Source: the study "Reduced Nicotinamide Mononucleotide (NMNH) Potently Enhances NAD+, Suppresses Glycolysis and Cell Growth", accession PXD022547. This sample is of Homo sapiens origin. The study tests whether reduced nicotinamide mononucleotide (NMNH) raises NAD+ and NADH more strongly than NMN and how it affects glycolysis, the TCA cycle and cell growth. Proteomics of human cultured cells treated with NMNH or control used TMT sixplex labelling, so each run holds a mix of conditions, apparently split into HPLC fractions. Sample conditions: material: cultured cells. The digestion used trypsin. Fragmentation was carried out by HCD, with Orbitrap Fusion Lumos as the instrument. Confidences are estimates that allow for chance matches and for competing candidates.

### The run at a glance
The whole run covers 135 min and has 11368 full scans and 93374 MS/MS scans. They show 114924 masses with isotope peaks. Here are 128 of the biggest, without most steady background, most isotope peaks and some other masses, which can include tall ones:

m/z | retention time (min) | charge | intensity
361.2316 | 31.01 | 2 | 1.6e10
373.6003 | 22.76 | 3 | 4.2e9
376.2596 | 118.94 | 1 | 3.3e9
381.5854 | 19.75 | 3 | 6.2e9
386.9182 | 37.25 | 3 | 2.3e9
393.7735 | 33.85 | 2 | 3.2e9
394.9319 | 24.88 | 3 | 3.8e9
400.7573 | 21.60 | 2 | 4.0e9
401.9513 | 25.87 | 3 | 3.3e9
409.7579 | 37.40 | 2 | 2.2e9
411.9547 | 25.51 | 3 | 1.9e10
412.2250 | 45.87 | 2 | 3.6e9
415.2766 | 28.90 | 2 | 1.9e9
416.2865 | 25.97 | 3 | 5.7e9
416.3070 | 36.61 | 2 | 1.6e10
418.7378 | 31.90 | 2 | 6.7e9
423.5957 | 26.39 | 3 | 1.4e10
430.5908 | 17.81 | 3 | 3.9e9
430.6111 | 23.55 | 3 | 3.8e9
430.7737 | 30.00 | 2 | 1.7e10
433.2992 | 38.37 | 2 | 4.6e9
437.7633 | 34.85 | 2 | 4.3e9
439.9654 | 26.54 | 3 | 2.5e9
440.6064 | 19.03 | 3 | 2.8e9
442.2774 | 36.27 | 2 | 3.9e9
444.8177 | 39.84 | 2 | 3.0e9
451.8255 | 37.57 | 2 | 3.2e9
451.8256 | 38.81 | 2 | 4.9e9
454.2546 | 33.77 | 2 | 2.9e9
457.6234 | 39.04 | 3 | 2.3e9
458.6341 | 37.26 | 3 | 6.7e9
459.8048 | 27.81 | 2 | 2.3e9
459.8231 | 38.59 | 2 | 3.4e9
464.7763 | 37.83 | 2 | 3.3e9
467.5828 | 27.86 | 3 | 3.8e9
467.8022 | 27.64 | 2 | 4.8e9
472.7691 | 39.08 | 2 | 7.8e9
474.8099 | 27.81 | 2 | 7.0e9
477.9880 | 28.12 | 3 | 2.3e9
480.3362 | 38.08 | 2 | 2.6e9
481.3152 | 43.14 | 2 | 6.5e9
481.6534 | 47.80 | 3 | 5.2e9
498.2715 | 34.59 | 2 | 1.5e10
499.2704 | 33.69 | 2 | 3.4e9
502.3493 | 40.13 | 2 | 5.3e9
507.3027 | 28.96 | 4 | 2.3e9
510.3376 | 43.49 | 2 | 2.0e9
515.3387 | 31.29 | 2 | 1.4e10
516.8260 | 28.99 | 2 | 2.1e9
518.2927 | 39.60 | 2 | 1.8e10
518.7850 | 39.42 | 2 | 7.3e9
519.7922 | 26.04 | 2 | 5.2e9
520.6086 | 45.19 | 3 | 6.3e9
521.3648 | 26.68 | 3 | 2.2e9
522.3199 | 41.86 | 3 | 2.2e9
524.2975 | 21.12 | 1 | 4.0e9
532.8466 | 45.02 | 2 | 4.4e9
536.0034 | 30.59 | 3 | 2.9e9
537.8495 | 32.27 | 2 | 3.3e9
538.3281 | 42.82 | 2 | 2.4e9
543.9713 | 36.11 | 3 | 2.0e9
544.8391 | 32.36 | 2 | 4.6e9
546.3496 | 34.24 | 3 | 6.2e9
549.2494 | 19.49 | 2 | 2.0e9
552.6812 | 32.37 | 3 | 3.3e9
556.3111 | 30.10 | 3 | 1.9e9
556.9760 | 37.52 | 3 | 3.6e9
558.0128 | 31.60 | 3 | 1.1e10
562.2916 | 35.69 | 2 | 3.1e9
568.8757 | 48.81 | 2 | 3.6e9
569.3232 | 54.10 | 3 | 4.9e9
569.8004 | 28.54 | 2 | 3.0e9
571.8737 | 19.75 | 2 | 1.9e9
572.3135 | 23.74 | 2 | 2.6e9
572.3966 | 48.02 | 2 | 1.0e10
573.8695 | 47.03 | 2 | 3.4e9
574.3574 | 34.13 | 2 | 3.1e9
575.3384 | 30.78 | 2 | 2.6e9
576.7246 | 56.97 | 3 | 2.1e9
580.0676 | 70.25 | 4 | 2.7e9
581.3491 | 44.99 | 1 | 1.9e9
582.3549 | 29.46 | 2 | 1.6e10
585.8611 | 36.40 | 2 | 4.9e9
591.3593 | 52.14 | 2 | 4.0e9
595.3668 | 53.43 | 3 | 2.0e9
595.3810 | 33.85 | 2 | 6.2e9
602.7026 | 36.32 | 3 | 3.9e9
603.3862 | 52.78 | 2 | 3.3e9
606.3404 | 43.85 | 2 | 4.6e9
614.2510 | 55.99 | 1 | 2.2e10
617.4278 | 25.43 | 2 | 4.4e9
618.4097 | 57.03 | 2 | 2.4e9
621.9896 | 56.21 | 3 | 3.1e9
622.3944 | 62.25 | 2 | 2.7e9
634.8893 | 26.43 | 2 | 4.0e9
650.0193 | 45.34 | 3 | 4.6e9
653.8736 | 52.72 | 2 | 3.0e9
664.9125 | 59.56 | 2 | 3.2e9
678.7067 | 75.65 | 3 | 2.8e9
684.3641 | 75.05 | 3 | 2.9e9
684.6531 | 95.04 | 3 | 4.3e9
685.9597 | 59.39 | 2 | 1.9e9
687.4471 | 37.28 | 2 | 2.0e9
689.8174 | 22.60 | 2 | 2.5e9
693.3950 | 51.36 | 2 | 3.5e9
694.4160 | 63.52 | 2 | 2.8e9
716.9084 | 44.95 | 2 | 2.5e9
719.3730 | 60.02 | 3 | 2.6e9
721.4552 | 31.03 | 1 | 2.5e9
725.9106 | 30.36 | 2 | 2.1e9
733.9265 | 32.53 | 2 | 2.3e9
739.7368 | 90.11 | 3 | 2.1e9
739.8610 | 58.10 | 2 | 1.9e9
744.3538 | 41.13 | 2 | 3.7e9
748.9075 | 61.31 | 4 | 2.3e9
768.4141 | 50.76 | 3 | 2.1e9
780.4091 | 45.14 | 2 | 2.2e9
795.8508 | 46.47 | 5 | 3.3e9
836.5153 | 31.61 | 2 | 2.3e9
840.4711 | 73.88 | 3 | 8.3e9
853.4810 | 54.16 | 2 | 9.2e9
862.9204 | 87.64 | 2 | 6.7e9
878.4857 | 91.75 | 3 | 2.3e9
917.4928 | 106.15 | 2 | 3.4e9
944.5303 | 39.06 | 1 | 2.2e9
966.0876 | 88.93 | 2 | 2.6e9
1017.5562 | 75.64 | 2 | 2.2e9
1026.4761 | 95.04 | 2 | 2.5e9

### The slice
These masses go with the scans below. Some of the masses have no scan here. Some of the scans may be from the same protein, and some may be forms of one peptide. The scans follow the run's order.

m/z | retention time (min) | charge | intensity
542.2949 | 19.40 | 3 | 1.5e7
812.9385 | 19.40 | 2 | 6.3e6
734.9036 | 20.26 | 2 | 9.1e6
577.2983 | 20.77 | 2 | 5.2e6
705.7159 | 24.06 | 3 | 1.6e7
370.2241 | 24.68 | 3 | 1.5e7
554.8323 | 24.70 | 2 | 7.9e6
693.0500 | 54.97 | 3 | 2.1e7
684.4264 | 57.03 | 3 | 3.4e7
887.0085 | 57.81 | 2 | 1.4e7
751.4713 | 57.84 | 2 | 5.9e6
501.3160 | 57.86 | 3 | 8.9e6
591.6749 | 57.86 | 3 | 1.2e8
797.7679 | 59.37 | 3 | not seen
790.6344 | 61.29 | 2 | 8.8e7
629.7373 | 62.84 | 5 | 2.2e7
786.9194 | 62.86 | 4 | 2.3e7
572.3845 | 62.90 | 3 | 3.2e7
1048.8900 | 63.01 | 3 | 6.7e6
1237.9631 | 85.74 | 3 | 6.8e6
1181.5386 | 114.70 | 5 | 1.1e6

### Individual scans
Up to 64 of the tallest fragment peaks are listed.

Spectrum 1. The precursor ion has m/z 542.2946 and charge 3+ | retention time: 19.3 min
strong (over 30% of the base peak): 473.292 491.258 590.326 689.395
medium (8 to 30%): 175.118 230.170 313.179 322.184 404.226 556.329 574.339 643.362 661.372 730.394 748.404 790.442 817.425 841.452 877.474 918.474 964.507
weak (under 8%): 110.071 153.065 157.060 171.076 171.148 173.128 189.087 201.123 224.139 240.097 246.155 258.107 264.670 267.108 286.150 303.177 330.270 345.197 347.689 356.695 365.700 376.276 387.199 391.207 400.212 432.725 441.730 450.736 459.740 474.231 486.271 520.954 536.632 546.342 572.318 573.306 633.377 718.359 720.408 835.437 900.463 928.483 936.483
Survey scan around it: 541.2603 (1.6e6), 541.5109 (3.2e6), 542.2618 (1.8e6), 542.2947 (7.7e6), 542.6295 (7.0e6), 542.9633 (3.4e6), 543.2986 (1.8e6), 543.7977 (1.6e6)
Sequence: K[TMT6plex]DTSSSTVVSTQR (confident, 99%)
Source protein: Cytotoxic granule associated RNA binding protein TIA1 (TIA1, P31483)
Matched peaks: 171.076 = int TS-18, 173.128 = int TV-28, 175.118 = y1, 189.087 = int TS, 201.123 = int TV, 230.170 = cleaved tag, 286.150 = y2-17, 303.177 = y2, 322.184 = b4-18(2+), 330.270 = a1, 345.197 = y6(2+), 365.700 = b5-18(2+), 387.199 = y3-17, 404.226 = y3, 459.740 = b7-18(2+), 473.292 = b2, 474.231 = y4-17, 491.258 = y4, 546.342 = a3, 556.329 = b3-18, 572.318 = y5-18, 574.339 = b3, 590.326 = y5, 633.377 = a4, 643.362 = b4-18, 661.372 = b4, 689.395 = y6, 720.408 = a5, 730.394 = b5-18, 748.404 = b5, 790.442 = y7, 817.425 = b6-18, 835.437 = b6, 877.474 = y8, 918.474 = b7-18, 936.483 = b7, 964.507 = y9

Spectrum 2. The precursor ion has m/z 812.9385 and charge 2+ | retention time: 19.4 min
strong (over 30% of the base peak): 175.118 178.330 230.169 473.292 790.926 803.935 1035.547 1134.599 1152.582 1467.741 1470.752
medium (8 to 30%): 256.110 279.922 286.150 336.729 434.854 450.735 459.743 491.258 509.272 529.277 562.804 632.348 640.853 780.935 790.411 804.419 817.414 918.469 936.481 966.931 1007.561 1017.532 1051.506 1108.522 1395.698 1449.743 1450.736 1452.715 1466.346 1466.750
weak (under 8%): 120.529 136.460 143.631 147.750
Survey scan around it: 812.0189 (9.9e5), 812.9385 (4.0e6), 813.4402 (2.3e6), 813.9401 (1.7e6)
Sequence: K[TMT6plex]DTSSSTVVSTQR (tentative, 50%) or [TMT6plex]-KDTSSSTVVSTQR (doubtful, 25%) or something unlisted (doubtful, 25%)
The peaks do not settle the modification site.
Source protein: Cytotoxic granule associated RNA binding protein TIA1 (TIA1, P31483), if the peptide is right
Matched peaks, assuming the first: 175.118 = y1, 230.169 = cleaved tag, 286.150 = y2-17, 459.743 = b7-18(2+), 473.292 = b2, 491.258 = y4, 509.272 = b8-18(2+), 803.935 = p-18(2+), 804.419 = p-17(2+), 817.414 = b6-18, 918.469 = b7-18, 936.481 = b7, 1017.532 = b8-18, 1035.547 = b8, 1152.582 = y11, 1450.736 = b12

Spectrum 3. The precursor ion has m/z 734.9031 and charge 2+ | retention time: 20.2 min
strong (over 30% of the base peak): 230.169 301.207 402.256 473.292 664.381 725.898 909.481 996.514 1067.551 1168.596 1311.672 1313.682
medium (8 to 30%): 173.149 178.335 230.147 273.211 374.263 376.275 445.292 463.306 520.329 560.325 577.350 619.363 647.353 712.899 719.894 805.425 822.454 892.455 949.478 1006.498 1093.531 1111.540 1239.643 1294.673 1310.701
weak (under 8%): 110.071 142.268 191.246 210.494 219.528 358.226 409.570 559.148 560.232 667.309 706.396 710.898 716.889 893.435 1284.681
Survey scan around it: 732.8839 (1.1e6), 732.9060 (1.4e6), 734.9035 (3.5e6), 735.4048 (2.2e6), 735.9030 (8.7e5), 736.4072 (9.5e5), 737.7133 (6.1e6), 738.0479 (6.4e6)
Sequence: [TMT6plex]-ATASSSASGGSK[TMT6plex] (confident, 99%)
Source protein: ATP-dependent RNA helicase SUPV3L1, mitochondrial (SUPV3L1, Q8IYB8)
Matched peaks: 230.169 = cleaved tag, 273.211 = a1, 301.207 = b1, 374.263 = a2, 376.275 = y1, 402.256 = b2, 445.292 = a3, 463.306 = y2, 473.292 = b3, 520.329 = y3, 560.325 = b4, 577.350 = y4, 619.363 = a5, 647.353 = b5, 664.381 = y5, 725.898 = p-18(2+), 805.425 = b7, 822.454 = y7, 892.455 = b8, 909.481 = y8, 949.478 = b9, 996.514 = y9, 1006.498 = b10, 1067.551 = y10, 1093.531 = b11, 1168.596 = y11

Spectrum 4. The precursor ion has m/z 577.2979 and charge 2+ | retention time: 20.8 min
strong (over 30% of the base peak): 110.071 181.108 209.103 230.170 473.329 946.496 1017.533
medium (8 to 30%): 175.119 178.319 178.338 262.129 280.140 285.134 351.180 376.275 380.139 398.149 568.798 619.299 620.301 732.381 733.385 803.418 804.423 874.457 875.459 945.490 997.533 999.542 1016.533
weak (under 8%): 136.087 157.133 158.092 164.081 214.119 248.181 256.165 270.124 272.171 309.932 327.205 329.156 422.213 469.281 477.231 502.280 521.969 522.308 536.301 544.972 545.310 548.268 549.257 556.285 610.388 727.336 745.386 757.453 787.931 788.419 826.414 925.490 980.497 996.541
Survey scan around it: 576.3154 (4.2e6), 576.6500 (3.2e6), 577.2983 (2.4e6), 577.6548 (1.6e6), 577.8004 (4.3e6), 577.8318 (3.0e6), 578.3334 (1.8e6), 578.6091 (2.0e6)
Sequence: HAAAALAAMNGR (confident, 99%)
Source protein: Cytotoxic granule associated RNA binding protein TIA1 (TIA1, P31483)
Matched peaks: 110.071 = immonium H, 158.092 = y1-17, 175.119 = y1, 181.108 = a2, 209.103 = b2, 214.119 = int AAA, 256.165 = int AAL, 262.129 = b3-18, 280.140 = b3, 327.205 = int AAAL, 329.156 = y3-17, 351.180 = b4, 422.213 = b5, 477.231 = y4, 548.268 = y5, 619.299 = y6, 732.381 = y7, 803.418 = y8, 874.457 = y9, 945.490 = y10, 1016.533 = y11

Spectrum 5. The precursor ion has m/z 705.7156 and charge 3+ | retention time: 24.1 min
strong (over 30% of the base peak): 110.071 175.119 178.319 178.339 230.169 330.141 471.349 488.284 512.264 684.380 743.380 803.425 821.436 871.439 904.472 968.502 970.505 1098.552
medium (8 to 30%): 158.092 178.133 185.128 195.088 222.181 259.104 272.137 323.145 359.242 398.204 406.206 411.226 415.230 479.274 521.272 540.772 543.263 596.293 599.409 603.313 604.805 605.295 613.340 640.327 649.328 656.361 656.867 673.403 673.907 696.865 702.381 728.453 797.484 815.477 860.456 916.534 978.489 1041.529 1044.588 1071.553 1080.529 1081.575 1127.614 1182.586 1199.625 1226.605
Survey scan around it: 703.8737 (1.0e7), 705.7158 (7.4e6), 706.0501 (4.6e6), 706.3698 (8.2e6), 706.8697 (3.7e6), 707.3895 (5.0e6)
Sequence: K[TMT6plex]LQESTQTVQSLHGSSR (fairly confident, 90%) or [TMT6plex]-KLQESTQTVQSLHGSSR (doubtful, 5%)
The peaks do not settle the modification site.
Source protein: Serine/threonine-protein kinase MRCK beta (CDC42BPB, Q9Y5S2)
Matched peaks, assuming the first: 110.071 = immonium H, 158.092 = y1-17, 175.119 = y1, 230.169 = cleaved tag, 272.137 = y5(2+), 406.206 = y4, 471.349 = b2, 543.263 = y5, 599.409 = b3, 728.453 = b4, 743.380 = y7, 797.484 = b5-18, 815.477 = b5, 871.439 = y8, 916.534 = b6, 970.505 = y9, 1044.588 = b7, 1071.553 = y10, 1127.614 = b8-18, 1182.586 = y11-17, 1199.625 = y11

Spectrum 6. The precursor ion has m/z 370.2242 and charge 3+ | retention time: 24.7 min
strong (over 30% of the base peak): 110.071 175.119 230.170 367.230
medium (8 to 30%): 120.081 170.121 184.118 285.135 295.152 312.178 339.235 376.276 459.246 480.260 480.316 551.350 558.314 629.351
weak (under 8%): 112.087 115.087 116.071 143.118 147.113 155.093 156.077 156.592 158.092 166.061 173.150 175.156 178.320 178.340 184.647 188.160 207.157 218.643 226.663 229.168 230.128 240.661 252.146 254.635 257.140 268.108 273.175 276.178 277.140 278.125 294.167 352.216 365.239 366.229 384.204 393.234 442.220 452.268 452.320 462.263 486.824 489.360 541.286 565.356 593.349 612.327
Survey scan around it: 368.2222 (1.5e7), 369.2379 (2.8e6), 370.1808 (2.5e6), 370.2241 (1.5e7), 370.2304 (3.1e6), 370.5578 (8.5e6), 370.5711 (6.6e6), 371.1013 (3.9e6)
Sequence: [TMT6plex]-HIAVFHR (confident, 99%)
Source protein: Molybdopterin synthase catalytic subunit (MOCS2, O96007)
Matched peaks: 110.071 = immonium H, 112.087 = immonium R-17, 120.081 = immonium F, 156.592 = y2(2+), 158.092 = y1-17, 175.119 = y1, 184.118 = b1(2+), 230.128 = y3(2+), 230.170 = cleaved tag, 240.661 = b2(2+), 257.140 = int FH-28, 276.178 = b3(2+), 285.135 = int FH, 294.167 = y2-18, 295.152 = y2-17, 312.178 = y2, 339.235 = a1, 367.230 = b1, 384.204 = int VFH, 442.220 = y3-17, 452.320 = a2, 459.246 = y3, 480.316 = b2, 541.286 = y4-17, 551.350 = b3, 558.314 = y4, 612.327 = y5-17, 629.351 = y5

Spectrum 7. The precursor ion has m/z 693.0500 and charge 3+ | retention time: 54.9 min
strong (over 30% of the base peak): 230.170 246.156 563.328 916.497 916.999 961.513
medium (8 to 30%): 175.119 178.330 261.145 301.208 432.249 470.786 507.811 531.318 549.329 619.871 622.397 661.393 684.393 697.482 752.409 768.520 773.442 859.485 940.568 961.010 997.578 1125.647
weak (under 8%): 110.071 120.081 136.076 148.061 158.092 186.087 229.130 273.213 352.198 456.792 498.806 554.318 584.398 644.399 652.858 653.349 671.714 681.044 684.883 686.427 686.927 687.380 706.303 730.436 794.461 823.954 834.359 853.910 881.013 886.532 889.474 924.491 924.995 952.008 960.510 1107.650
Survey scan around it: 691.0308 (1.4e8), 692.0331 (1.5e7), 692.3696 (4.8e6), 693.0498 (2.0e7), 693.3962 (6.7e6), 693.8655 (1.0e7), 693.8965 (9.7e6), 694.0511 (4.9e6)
Sequence: [TMT6plex]-AMVLELK[TMT6plex]QSEEDAR (confident, 99%)
Source protein: NEDD8 ultimate buster 1 (NUB1, Q9Y5A7)
Matched peaks: 158.092 = y1-17, 175.119 = y1, 229.130 = y2-17, 230.170 = cleaved tag, 246.156 = y2, 273.213 = a1, 301.208 = b1, 432.249 = b2, 531.318 = b3, 622.397 = b7(2+), 644.399 = b4, 652.858 = y9(2+), 686.427 = b8(2+), 686.927 = b8(2+) 13C, 687.380 = p-17(3+), 706.303 = y6, 773.442 = b5, 794.461 = b10(2+), 834.359 = y7, 886.532 = b6, 916.497 = b12(2+), 952.008 = b13(2+)

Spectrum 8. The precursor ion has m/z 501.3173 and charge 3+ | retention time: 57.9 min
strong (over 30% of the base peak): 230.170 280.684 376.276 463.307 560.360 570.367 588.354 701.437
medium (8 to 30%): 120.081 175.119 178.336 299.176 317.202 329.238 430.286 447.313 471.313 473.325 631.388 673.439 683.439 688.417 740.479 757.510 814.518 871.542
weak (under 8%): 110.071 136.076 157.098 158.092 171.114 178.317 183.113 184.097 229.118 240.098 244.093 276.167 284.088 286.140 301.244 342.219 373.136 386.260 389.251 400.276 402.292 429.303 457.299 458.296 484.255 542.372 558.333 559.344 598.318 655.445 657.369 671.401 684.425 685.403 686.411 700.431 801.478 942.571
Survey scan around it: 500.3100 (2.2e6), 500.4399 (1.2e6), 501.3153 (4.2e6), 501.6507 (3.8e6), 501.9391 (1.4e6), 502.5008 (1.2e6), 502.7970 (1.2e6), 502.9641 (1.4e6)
Sequence: [TMT6plex]-VTASLLGAPSK[TMT6plex] (confident, 99%)
Source protein: Serine/threonine-protein kinase MRCK beta (CDC42BPB, Q9Y5S2)
Matched peaks: 171.114 = int LG, 230.170 = cleaved tag, 280.684 = y3(2+), 301.244 = a1, 329.238 = b1, 376.276 = y1, 402.292 = a2, 430.286 = b2, 463.307 = y2, 473.325 = a3, 560.360 = y3, 588.354 = b4, 631.388 = y4, 673.439 = a5, 688.417 = y5, 701.437 = b5, 814.518 = b6, 871.542 = b7, 942.571 = b8

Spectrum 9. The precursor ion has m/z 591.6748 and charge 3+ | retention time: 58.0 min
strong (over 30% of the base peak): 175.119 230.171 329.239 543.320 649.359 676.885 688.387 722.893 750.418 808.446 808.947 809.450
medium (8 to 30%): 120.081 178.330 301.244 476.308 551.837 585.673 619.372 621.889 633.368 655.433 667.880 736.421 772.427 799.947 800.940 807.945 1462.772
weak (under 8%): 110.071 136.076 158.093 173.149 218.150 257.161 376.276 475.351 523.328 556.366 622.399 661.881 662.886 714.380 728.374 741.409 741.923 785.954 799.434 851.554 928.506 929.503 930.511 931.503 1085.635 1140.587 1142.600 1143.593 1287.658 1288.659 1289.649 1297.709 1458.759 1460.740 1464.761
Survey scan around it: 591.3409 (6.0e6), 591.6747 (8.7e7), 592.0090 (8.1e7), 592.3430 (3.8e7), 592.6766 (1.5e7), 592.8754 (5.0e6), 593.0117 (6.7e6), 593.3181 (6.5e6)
Sequence: [TMT6plex]-VFPDK[TMT6plex]GYSFVR (confident, 99%)
Source protein: Cytotoxic granule associated RNA binding protein TIA1 (TIA1, P31483)
Matched peaks: 120.081 = immonium F, 136.076 = immonium Y, 158.093 = y1-17, 175.119 = y1, 230.171 = cleaved tag, 257.161 = y2-17, 301.244 = a1, 329.239 = b1, 476.308 = b2, 523.328 = b5(2+), 543.320 = y7(2+), 551.837 = b6(2+), 585.673 = p-18(3+), 633.368 = b7(2+), 649.359 = y9(2+), 667.880 = b8-18(2+), 676.885 = b8(2+), 688.387 = b4, 714.380 = y10-17(2+), 722.893 = y10(2+), 728.374 = y6, 741.409 = b9-18(2+), 750.418 = b9(2+), 799.947 = b10(2+), 1085.635 = y7, 1297.709 = y9

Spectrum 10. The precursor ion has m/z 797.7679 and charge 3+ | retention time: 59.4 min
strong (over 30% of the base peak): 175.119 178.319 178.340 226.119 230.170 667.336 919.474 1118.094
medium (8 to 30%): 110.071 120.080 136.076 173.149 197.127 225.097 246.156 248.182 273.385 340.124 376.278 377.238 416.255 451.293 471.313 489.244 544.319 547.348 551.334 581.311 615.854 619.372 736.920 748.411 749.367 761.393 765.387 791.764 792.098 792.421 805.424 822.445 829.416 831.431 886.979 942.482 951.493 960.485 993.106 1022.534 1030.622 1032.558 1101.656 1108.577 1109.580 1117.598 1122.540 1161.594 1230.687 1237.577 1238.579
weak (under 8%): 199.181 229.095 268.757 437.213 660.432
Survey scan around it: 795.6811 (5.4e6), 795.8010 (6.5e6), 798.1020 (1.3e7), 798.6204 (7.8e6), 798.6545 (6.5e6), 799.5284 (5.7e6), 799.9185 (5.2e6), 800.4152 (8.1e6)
Sequence: [TMT6plex]-FLEEGNLEEAEIQK[TMT6plex]QR (confident, 99%)
Source protein: Oxysterol-binding protein-related protein 3 (OSBPL3, Q9H4L5)
Matched peaks: 120.080 = immonium F, 175.119 = y1, 230.170 = cleaved tag, 377.238 = b1, 451.293 = y5(2+), 551.334 = y7(2+), 615.854 = y8(2+), 619.372 = b3, 660.432 = y3, 736.920 = y10(2+), 748.411 = b4, 791.764 = p-18(3+), 792.098 = p-17(3+), 805.424 = b5, 822.445 = y12(2+), 886.979 = y13(2+), 919.474 = b6, 942.482 = y14-18(2+), 951.493 = y14(2+), 1030.622 = y6, 1032.558 = b7, 1101.656 = y7, 1161.594 = b8, 1230.687 = y8

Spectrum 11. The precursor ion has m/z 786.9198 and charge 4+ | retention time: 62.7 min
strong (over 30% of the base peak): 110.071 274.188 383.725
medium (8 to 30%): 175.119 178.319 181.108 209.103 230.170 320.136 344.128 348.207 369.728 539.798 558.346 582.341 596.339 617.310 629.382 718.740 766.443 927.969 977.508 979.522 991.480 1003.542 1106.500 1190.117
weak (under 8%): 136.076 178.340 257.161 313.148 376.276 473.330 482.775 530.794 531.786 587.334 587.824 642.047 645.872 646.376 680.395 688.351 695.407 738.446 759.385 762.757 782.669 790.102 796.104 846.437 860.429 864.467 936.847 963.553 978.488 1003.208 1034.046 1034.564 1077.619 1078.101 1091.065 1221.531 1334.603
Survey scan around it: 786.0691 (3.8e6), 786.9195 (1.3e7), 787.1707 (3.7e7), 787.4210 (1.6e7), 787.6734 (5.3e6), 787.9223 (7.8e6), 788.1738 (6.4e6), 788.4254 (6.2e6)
Sequence: HAEK[TMT6plex]APTNIVYK[TMT6plex]IDDMTAAPMDVR (confident, 99%)
Source protein: Replication protein A 32 kDa subunit (RPA2, P15927)
Matched peaks: 110.071 = immonium H, 136.076 = immonium Y, 175.119 = y1, 181.108 = a2, 209.103 = b2, 230.170 = cleaved tag, 257.161 = y2-17, 274.188 = y2, 320.136 = b3-18, 344.128 = int PMD, 348.207 = b4(2+), 383.725 = b5(2+), 482.775 = b7(2+), 530.794 = b8-18(2+), 539.798 = b8(2+), 558.346 = int AEK[TMT6plex], 587.334 = b9-18(2+), 587.824 = b9-17(2+), 596.339 = b9(2+), 617.310 = y5, 629.382 = int AEK[TMT6plex]A, 642.047 = b13(3+), 645.872 = b10(2+), 646.376 = b10(2+) 13C, 680.395 = b14(3+), 688.351 = y6, 695.407 = b4, 718.740 = b15(3+), 738.446 = a5, 759.385 = y7, 766.443 = b5, 782.669 = p-17(4+), 796.104 = b17(3+), 846.437 = y13(2+), 860.429 = y8, 927.969 = y14(2+), 977.508 = y15(2+), 979.522 = y22(3+), 991.480 = y9, 1003.208 = y23(3+), 1003.542 = y23(3+) 13C, 1034.046 = y16(2+), 1091.065 = y17(2+), 1106.500 = y10, 1190.117 = y19(2+), 1221.531 = y11, 1334.603 = y12

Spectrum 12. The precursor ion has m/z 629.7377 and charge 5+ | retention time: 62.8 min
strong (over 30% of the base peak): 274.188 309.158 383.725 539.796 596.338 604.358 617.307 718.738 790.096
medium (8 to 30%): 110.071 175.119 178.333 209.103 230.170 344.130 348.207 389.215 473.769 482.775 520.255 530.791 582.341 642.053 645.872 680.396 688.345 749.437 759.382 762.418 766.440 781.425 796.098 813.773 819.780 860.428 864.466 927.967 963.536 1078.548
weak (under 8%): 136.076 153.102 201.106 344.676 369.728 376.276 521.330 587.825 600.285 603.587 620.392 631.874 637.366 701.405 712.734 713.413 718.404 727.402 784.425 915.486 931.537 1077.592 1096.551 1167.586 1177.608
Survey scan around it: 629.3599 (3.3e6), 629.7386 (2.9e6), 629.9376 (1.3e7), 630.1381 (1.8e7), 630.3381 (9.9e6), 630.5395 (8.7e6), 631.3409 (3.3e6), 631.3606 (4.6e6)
The same neutral mass as scan 11, at another charge and at about the same time. The peaks in common include that scan's b17(3+), y1, y2, y5, y6, y7, y8 and y14(2+).
Sequence: HAEK[TMT6plex]APTNIVYK[TMT6plex]IDDMTAAPMDVR (confident, 99%)
Source protein: Replication protein A 32 kDa subunit (RPA2, P15927)
Matched peaks: 110.071 = immonium H, 136.076 = immonium Y, 175.119 = y1, 209.103 = b2, 230.170 = cleaved tag, 274.188 = y2, 309.158 = y5(2+), 344.130 = int PMD, 344.676 = y6(2+), 348.207 = b4(2+), 383.725 = b5(2+), 389.215 = y3, 473.769 = b7-18(2+), 482.775 = b7(2+), 520.255 = y4, 521.330 = int YK[TMT6plex], 530.791 = b8-18(2+), 539.796 = b8(2+), 587.825 = b9-17(2+), 596.338 = b9(2+), 600.285 = y5-17, 604.358 = b12(3+), 617.307 = y5, 642.053 = b13(3+), 645.872 = b10(2+), 680.396 = b14(3+), 688.345 = y6, 701.405 = int K[TMT6plex]IDD, 718.404 = b11-18(2+), 718.738 = b15(3+), 727.402 = b11(2+), 749.437 = int YK[TMT6plex]ID, 759.382 = y7, 762.418 = b16(3+), 766.440 = b5, 796.098 = b17(3+), 819.780 = b18(3+), 860.428 = y8, 927.967 = y14(2+), 1077.592 = b15(2+)

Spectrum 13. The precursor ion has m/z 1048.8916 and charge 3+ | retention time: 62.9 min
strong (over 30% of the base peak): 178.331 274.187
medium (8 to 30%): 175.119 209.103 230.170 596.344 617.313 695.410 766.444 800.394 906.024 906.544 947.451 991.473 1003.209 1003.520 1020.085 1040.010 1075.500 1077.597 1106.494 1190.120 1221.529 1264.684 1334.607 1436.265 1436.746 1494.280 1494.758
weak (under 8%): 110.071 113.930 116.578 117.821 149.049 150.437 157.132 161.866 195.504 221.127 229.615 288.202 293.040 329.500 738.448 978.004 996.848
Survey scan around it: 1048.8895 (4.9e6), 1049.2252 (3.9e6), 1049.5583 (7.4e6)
Same neutral mass as scan 12, at another charge and at about the same time. Shared peaks include scan 12's b2, b5, b9(2+), b15(2+), y1, y2 and y5.
Sequence: HAEK[TMT6plex]APTNIVYK[TMT6plex]IDDMTAAPMDVR (fairly confident, 90%)
Source protein: Replication protein A 32 kDa subunit (RPA2, P15927)
Matched peaks: 110.071 = immonium H, 175.119 = y1, 209.103 = b2, 230.170 = cleaved tag, 274.187 = y2, 596.344 = b9(2+), 617.313 = y5, 695.410 = b4, 738.448 = a5, 766.444 = b5, 906.024 = b12(2+), 991.473 = y9, 1003.209 = y23(3+), 1020.085 = b14(2+), 1077.597 = b15(2+), 1106.494 = y10, 1190.120 = y19(2+), 1221.529 = y11, 1264.684 = b19(2+), 1334.607 = y12, 1436.265 = b22(2+), 1436.746 = b11-17

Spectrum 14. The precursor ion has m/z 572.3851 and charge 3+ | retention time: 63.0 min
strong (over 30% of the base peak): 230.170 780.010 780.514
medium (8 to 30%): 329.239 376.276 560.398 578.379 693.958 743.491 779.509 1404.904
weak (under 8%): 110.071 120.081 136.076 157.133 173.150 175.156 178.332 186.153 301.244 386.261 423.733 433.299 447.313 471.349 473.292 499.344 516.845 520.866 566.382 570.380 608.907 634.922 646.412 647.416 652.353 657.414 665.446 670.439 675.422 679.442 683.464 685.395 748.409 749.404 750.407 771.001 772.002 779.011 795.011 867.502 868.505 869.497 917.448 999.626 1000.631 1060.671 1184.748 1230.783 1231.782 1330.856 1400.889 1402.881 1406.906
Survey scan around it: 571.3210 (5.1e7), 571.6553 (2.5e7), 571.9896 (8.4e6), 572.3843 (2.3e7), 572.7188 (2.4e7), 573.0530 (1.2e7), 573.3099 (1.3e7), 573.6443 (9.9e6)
Sequence: [TMT6plex]-VGLALK[TMT6plex]DLAK[TMT6plex] (confident, 99%)
Source protein: NEDD8 ultimate buster 1 (NUB1, Q9Y5A7)
Matched peaks: 230.170 = cleaved tag, 301.244 = a1, 329.239 = b1, 376.276 = y1, 386.261 = b2, 447.313 = y2, 471.349 = a3, 499.344 = b3, 516.845 = y5(2+), 520.866 = b6(2+), 560.398 = y3, 566.382 = p-18(3+), 570.380 = b4, 578.379 = b7(2+), 608.907 = y7(2+), 634.922 = b8(2+), 657.414 = y4-18, 665.446 = y8(2+), 670.439 = b9(2+), 675.422 = y4, 683.464 = b5, 693.958 = y9(2+)

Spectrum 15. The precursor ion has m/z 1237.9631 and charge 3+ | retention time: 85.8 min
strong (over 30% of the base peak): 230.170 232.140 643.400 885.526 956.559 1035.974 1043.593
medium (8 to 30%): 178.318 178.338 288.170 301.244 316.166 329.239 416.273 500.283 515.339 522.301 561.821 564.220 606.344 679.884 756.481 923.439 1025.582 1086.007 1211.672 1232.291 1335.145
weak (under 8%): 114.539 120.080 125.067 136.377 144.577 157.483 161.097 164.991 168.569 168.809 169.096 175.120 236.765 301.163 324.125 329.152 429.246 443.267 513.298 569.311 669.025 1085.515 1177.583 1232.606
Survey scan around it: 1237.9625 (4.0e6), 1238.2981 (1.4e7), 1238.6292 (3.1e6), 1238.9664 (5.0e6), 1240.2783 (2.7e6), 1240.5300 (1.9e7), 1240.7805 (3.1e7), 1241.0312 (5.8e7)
Sequence: [TMT6plex]-VSVQLEASPAFLAVPEK[TMT6plex]EQETYC[Carbamidomethyl]IC[Carbamidomethyl]GN[Deamidated]GR (confident, 98%)
Source protein: Alpha-2-macroglobulin (A2M, Q7SIH1, Bos taurus), a common contaminant
Matched peaks: 120.080 = immonium F, 169.096 = int PA, 175.120 = y1, 230.170 = cleaved tag, 232.140 = y2, 301.244 = a1, 316.166 = int PAF, 329.239 = b1, 416.273 = b2, 429.246 = int PAFL, 500.283 = int PAFLA, 515.339 = b3, 564.220 = y5, 643.400 = b4, 756.481 = b5, 885.526 = b6, 956.559 = b7, 1025.582 = b8-18, 1035.974 = y15(2+), 1043.593 = b8, 1085.515 = y16(2+), 1177.583 = y18(2+), 1211.672 = b10, 1232.291 = p-17(3+), 1335.145 = y21(2+)

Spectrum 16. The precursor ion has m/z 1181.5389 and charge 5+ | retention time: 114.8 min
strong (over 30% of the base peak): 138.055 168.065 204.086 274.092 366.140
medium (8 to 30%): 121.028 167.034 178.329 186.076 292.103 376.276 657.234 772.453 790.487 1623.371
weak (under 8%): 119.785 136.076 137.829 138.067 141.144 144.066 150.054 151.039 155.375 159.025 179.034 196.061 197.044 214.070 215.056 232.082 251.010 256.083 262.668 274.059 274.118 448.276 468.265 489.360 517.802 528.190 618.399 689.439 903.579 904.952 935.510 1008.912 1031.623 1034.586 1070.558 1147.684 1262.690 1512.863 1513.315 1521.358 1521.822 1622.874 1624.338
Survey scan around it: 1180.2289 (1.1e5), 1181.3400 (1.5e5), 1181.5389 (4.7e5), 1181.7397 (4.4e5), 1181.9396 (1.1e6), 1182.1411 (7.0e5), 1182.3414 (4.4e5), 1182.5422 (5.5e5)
Sequence: [TMT6plex]-FAPNIYVLDYLN[Glycan:HexNAc5Hex6NeuAc3]ETQQLTAELK[TMT6plex] isolated at M+1 (fairly confident, 90%)
Source protein: Alpha-2-macroglobulin (A2M, Q7SIH1, Bos taurus), a common contaminant
Matched peaks: 136.076 = immonium Y, 138.055 = ox HexNAc fragment, 144.066 = ox HexNAc fragment, 168.065 = ox HexNAc-2H2O, 186.076 = ox HexNAc-H2O, 204.086 = ox HexNAc, 274.092 = ox NeuAc-H2O, 292.103 = ox NeuAc, 366.140 = ox HexHexNAc, 376.276 = y1, 448.276 = b2, 489.360 = y2, 528.190 = ox Hex2HexNAc, 618.399 = y3, 657.234 = ox HexHexNAcNeuAc, 689.439 = y4, 772.453 = b5, 790.487 = y5, 903.579 = y6, 935.510 = b6, 1031.623 = y7, 1034.586 = b7, 1147.684 = b8, 1262.690 = b9, 1521.358 = Y0(2+), 1521.822 = b11-17, 1622.874 = Y1(2+), 1623.371 = Y1(2+) 13C

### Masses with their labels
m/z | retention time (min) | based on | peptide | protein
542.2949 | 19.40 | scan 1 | K[TMT6plex]DTSSSTVVSTQR | TIA1
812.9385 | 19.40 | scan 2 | K[TMT6plex]DTSSSTVVSTQR (only a guess) | TIA1, if the peptide is right
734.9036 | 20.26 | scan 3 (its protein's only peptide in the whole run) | [TMT6plex]-ATASSSASGGSK[TMT6plex] | SUPV3L1 (rests on one peptide)
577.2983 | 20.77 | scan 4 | HAAAALAAMNGR | TIA1
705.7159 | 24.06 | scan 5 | K[TMT6plex]LQESTQTVQSLHGSSR (site uncertain) | CDC42BPB
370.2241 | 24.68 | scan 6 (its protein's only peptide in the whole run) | [TMT6plex]-HIAVFHR | MOCS2 (rests on one peptide)
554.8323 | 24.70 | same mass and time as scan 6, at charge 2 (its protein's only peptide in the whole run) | [TMT6plex]-HIAVFHR | MOCS2 (rests on one peptide)
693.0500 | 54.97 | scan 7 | [TMT6plex]-AMVLELK[TMT6plex]QSEEDAR | NUB1
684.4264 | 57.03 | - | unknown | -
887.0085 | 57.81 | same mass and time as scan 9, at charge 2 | [TMT6plex]-VFPDK[TMT6plex]GYSFVR | TIA1
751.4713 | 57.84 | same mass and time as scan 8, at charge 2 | [TMT6plex]-VTASLLGAPSK[TMT6plex] | CDC42BPB
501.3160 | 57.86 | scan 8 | [TMT6plex]-VTASLLGAPSK[TMT6plex] | CDC42BPB
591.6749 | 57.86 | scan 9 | [TMT6plex]-VFPDK[TMT6plex]GYSFVR | TIA1
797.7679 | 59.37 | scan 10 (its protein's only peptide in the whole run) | [TMT6plex]-FLEEGNLEEAEIQK[TMT6plex]QR | OSBPL3 (rests on one peptide)
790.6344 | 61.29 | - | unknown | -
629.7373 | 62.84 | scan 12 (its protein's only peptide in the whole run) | HAEK[TMT6plex]APTNIVYK[TMT6plex]IDDMTAAPMDVR | RPA2 (rests on one peptide)
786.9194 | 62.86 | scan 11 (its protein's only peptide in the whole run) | HAEK[TMT6plex]APTNIVYK[TMT6plex]IDDMTAAPMDVR | RPA2 (rests on one peptide)
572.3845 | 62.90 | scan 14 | [TMT6plex]-VGLALK[TMT6plex]DLAK[TMT6plex] | NUB1
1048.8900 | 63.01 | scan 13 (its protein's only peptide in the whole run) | HAEK[TMT6plex]APTNIVYK[TMT6plex]IDDMTAAPMDVR | RPA2 (rests on one peptide)
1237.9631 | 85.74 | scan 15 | [TMT6plex]-VSVQLEASPAFLAVPEK[TMT6plex]EQETYC[Carbamidomethyl]IC[Carbamidomethyl]GN[Deamidated]GR | A2M of Bos taurus, a contaminant
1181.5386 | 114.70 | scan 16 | [TMT6plex]-FAPNIYVLDYLN[Glycan:HexNAc5Hex6NeuAc3]ETQQLTAELK[TMT6plex] isolated at M+1 | A2M of Bos taurus, a contaminant

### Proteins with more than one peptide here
- Scans 1, 4 and 9: 3 peptides of Cytotoxic granule associated RNA binding protein TIA1 (TIA1, P31483). These scans cover residues 58-69, 89-101 and 245-255 of its 386 residues. Scan 2 may belong here too.
- Scans 5 and 8: 2 peptides of Serine/threonine-protein kinase MRCK beta (CDC42BPB, Q9Y5S2). These scans cover residues 460-476 and 1178-1188 of its 1711 residues.
- Scans 7 and 14: 2 peptides of NEDD8 ultimate buster 1 (NUB1, Q9Y5A7). These scans cover residues 34-43 and 153-166 of its 615 residues.
- Scans 15 and 16: 2 peptides of Alpha-2-macroglobulin (A2M, Q7SIH1, Bos taurus), a common contaminant. These scans cover residues 826-854 and 1017-1038 of its 1510 residues.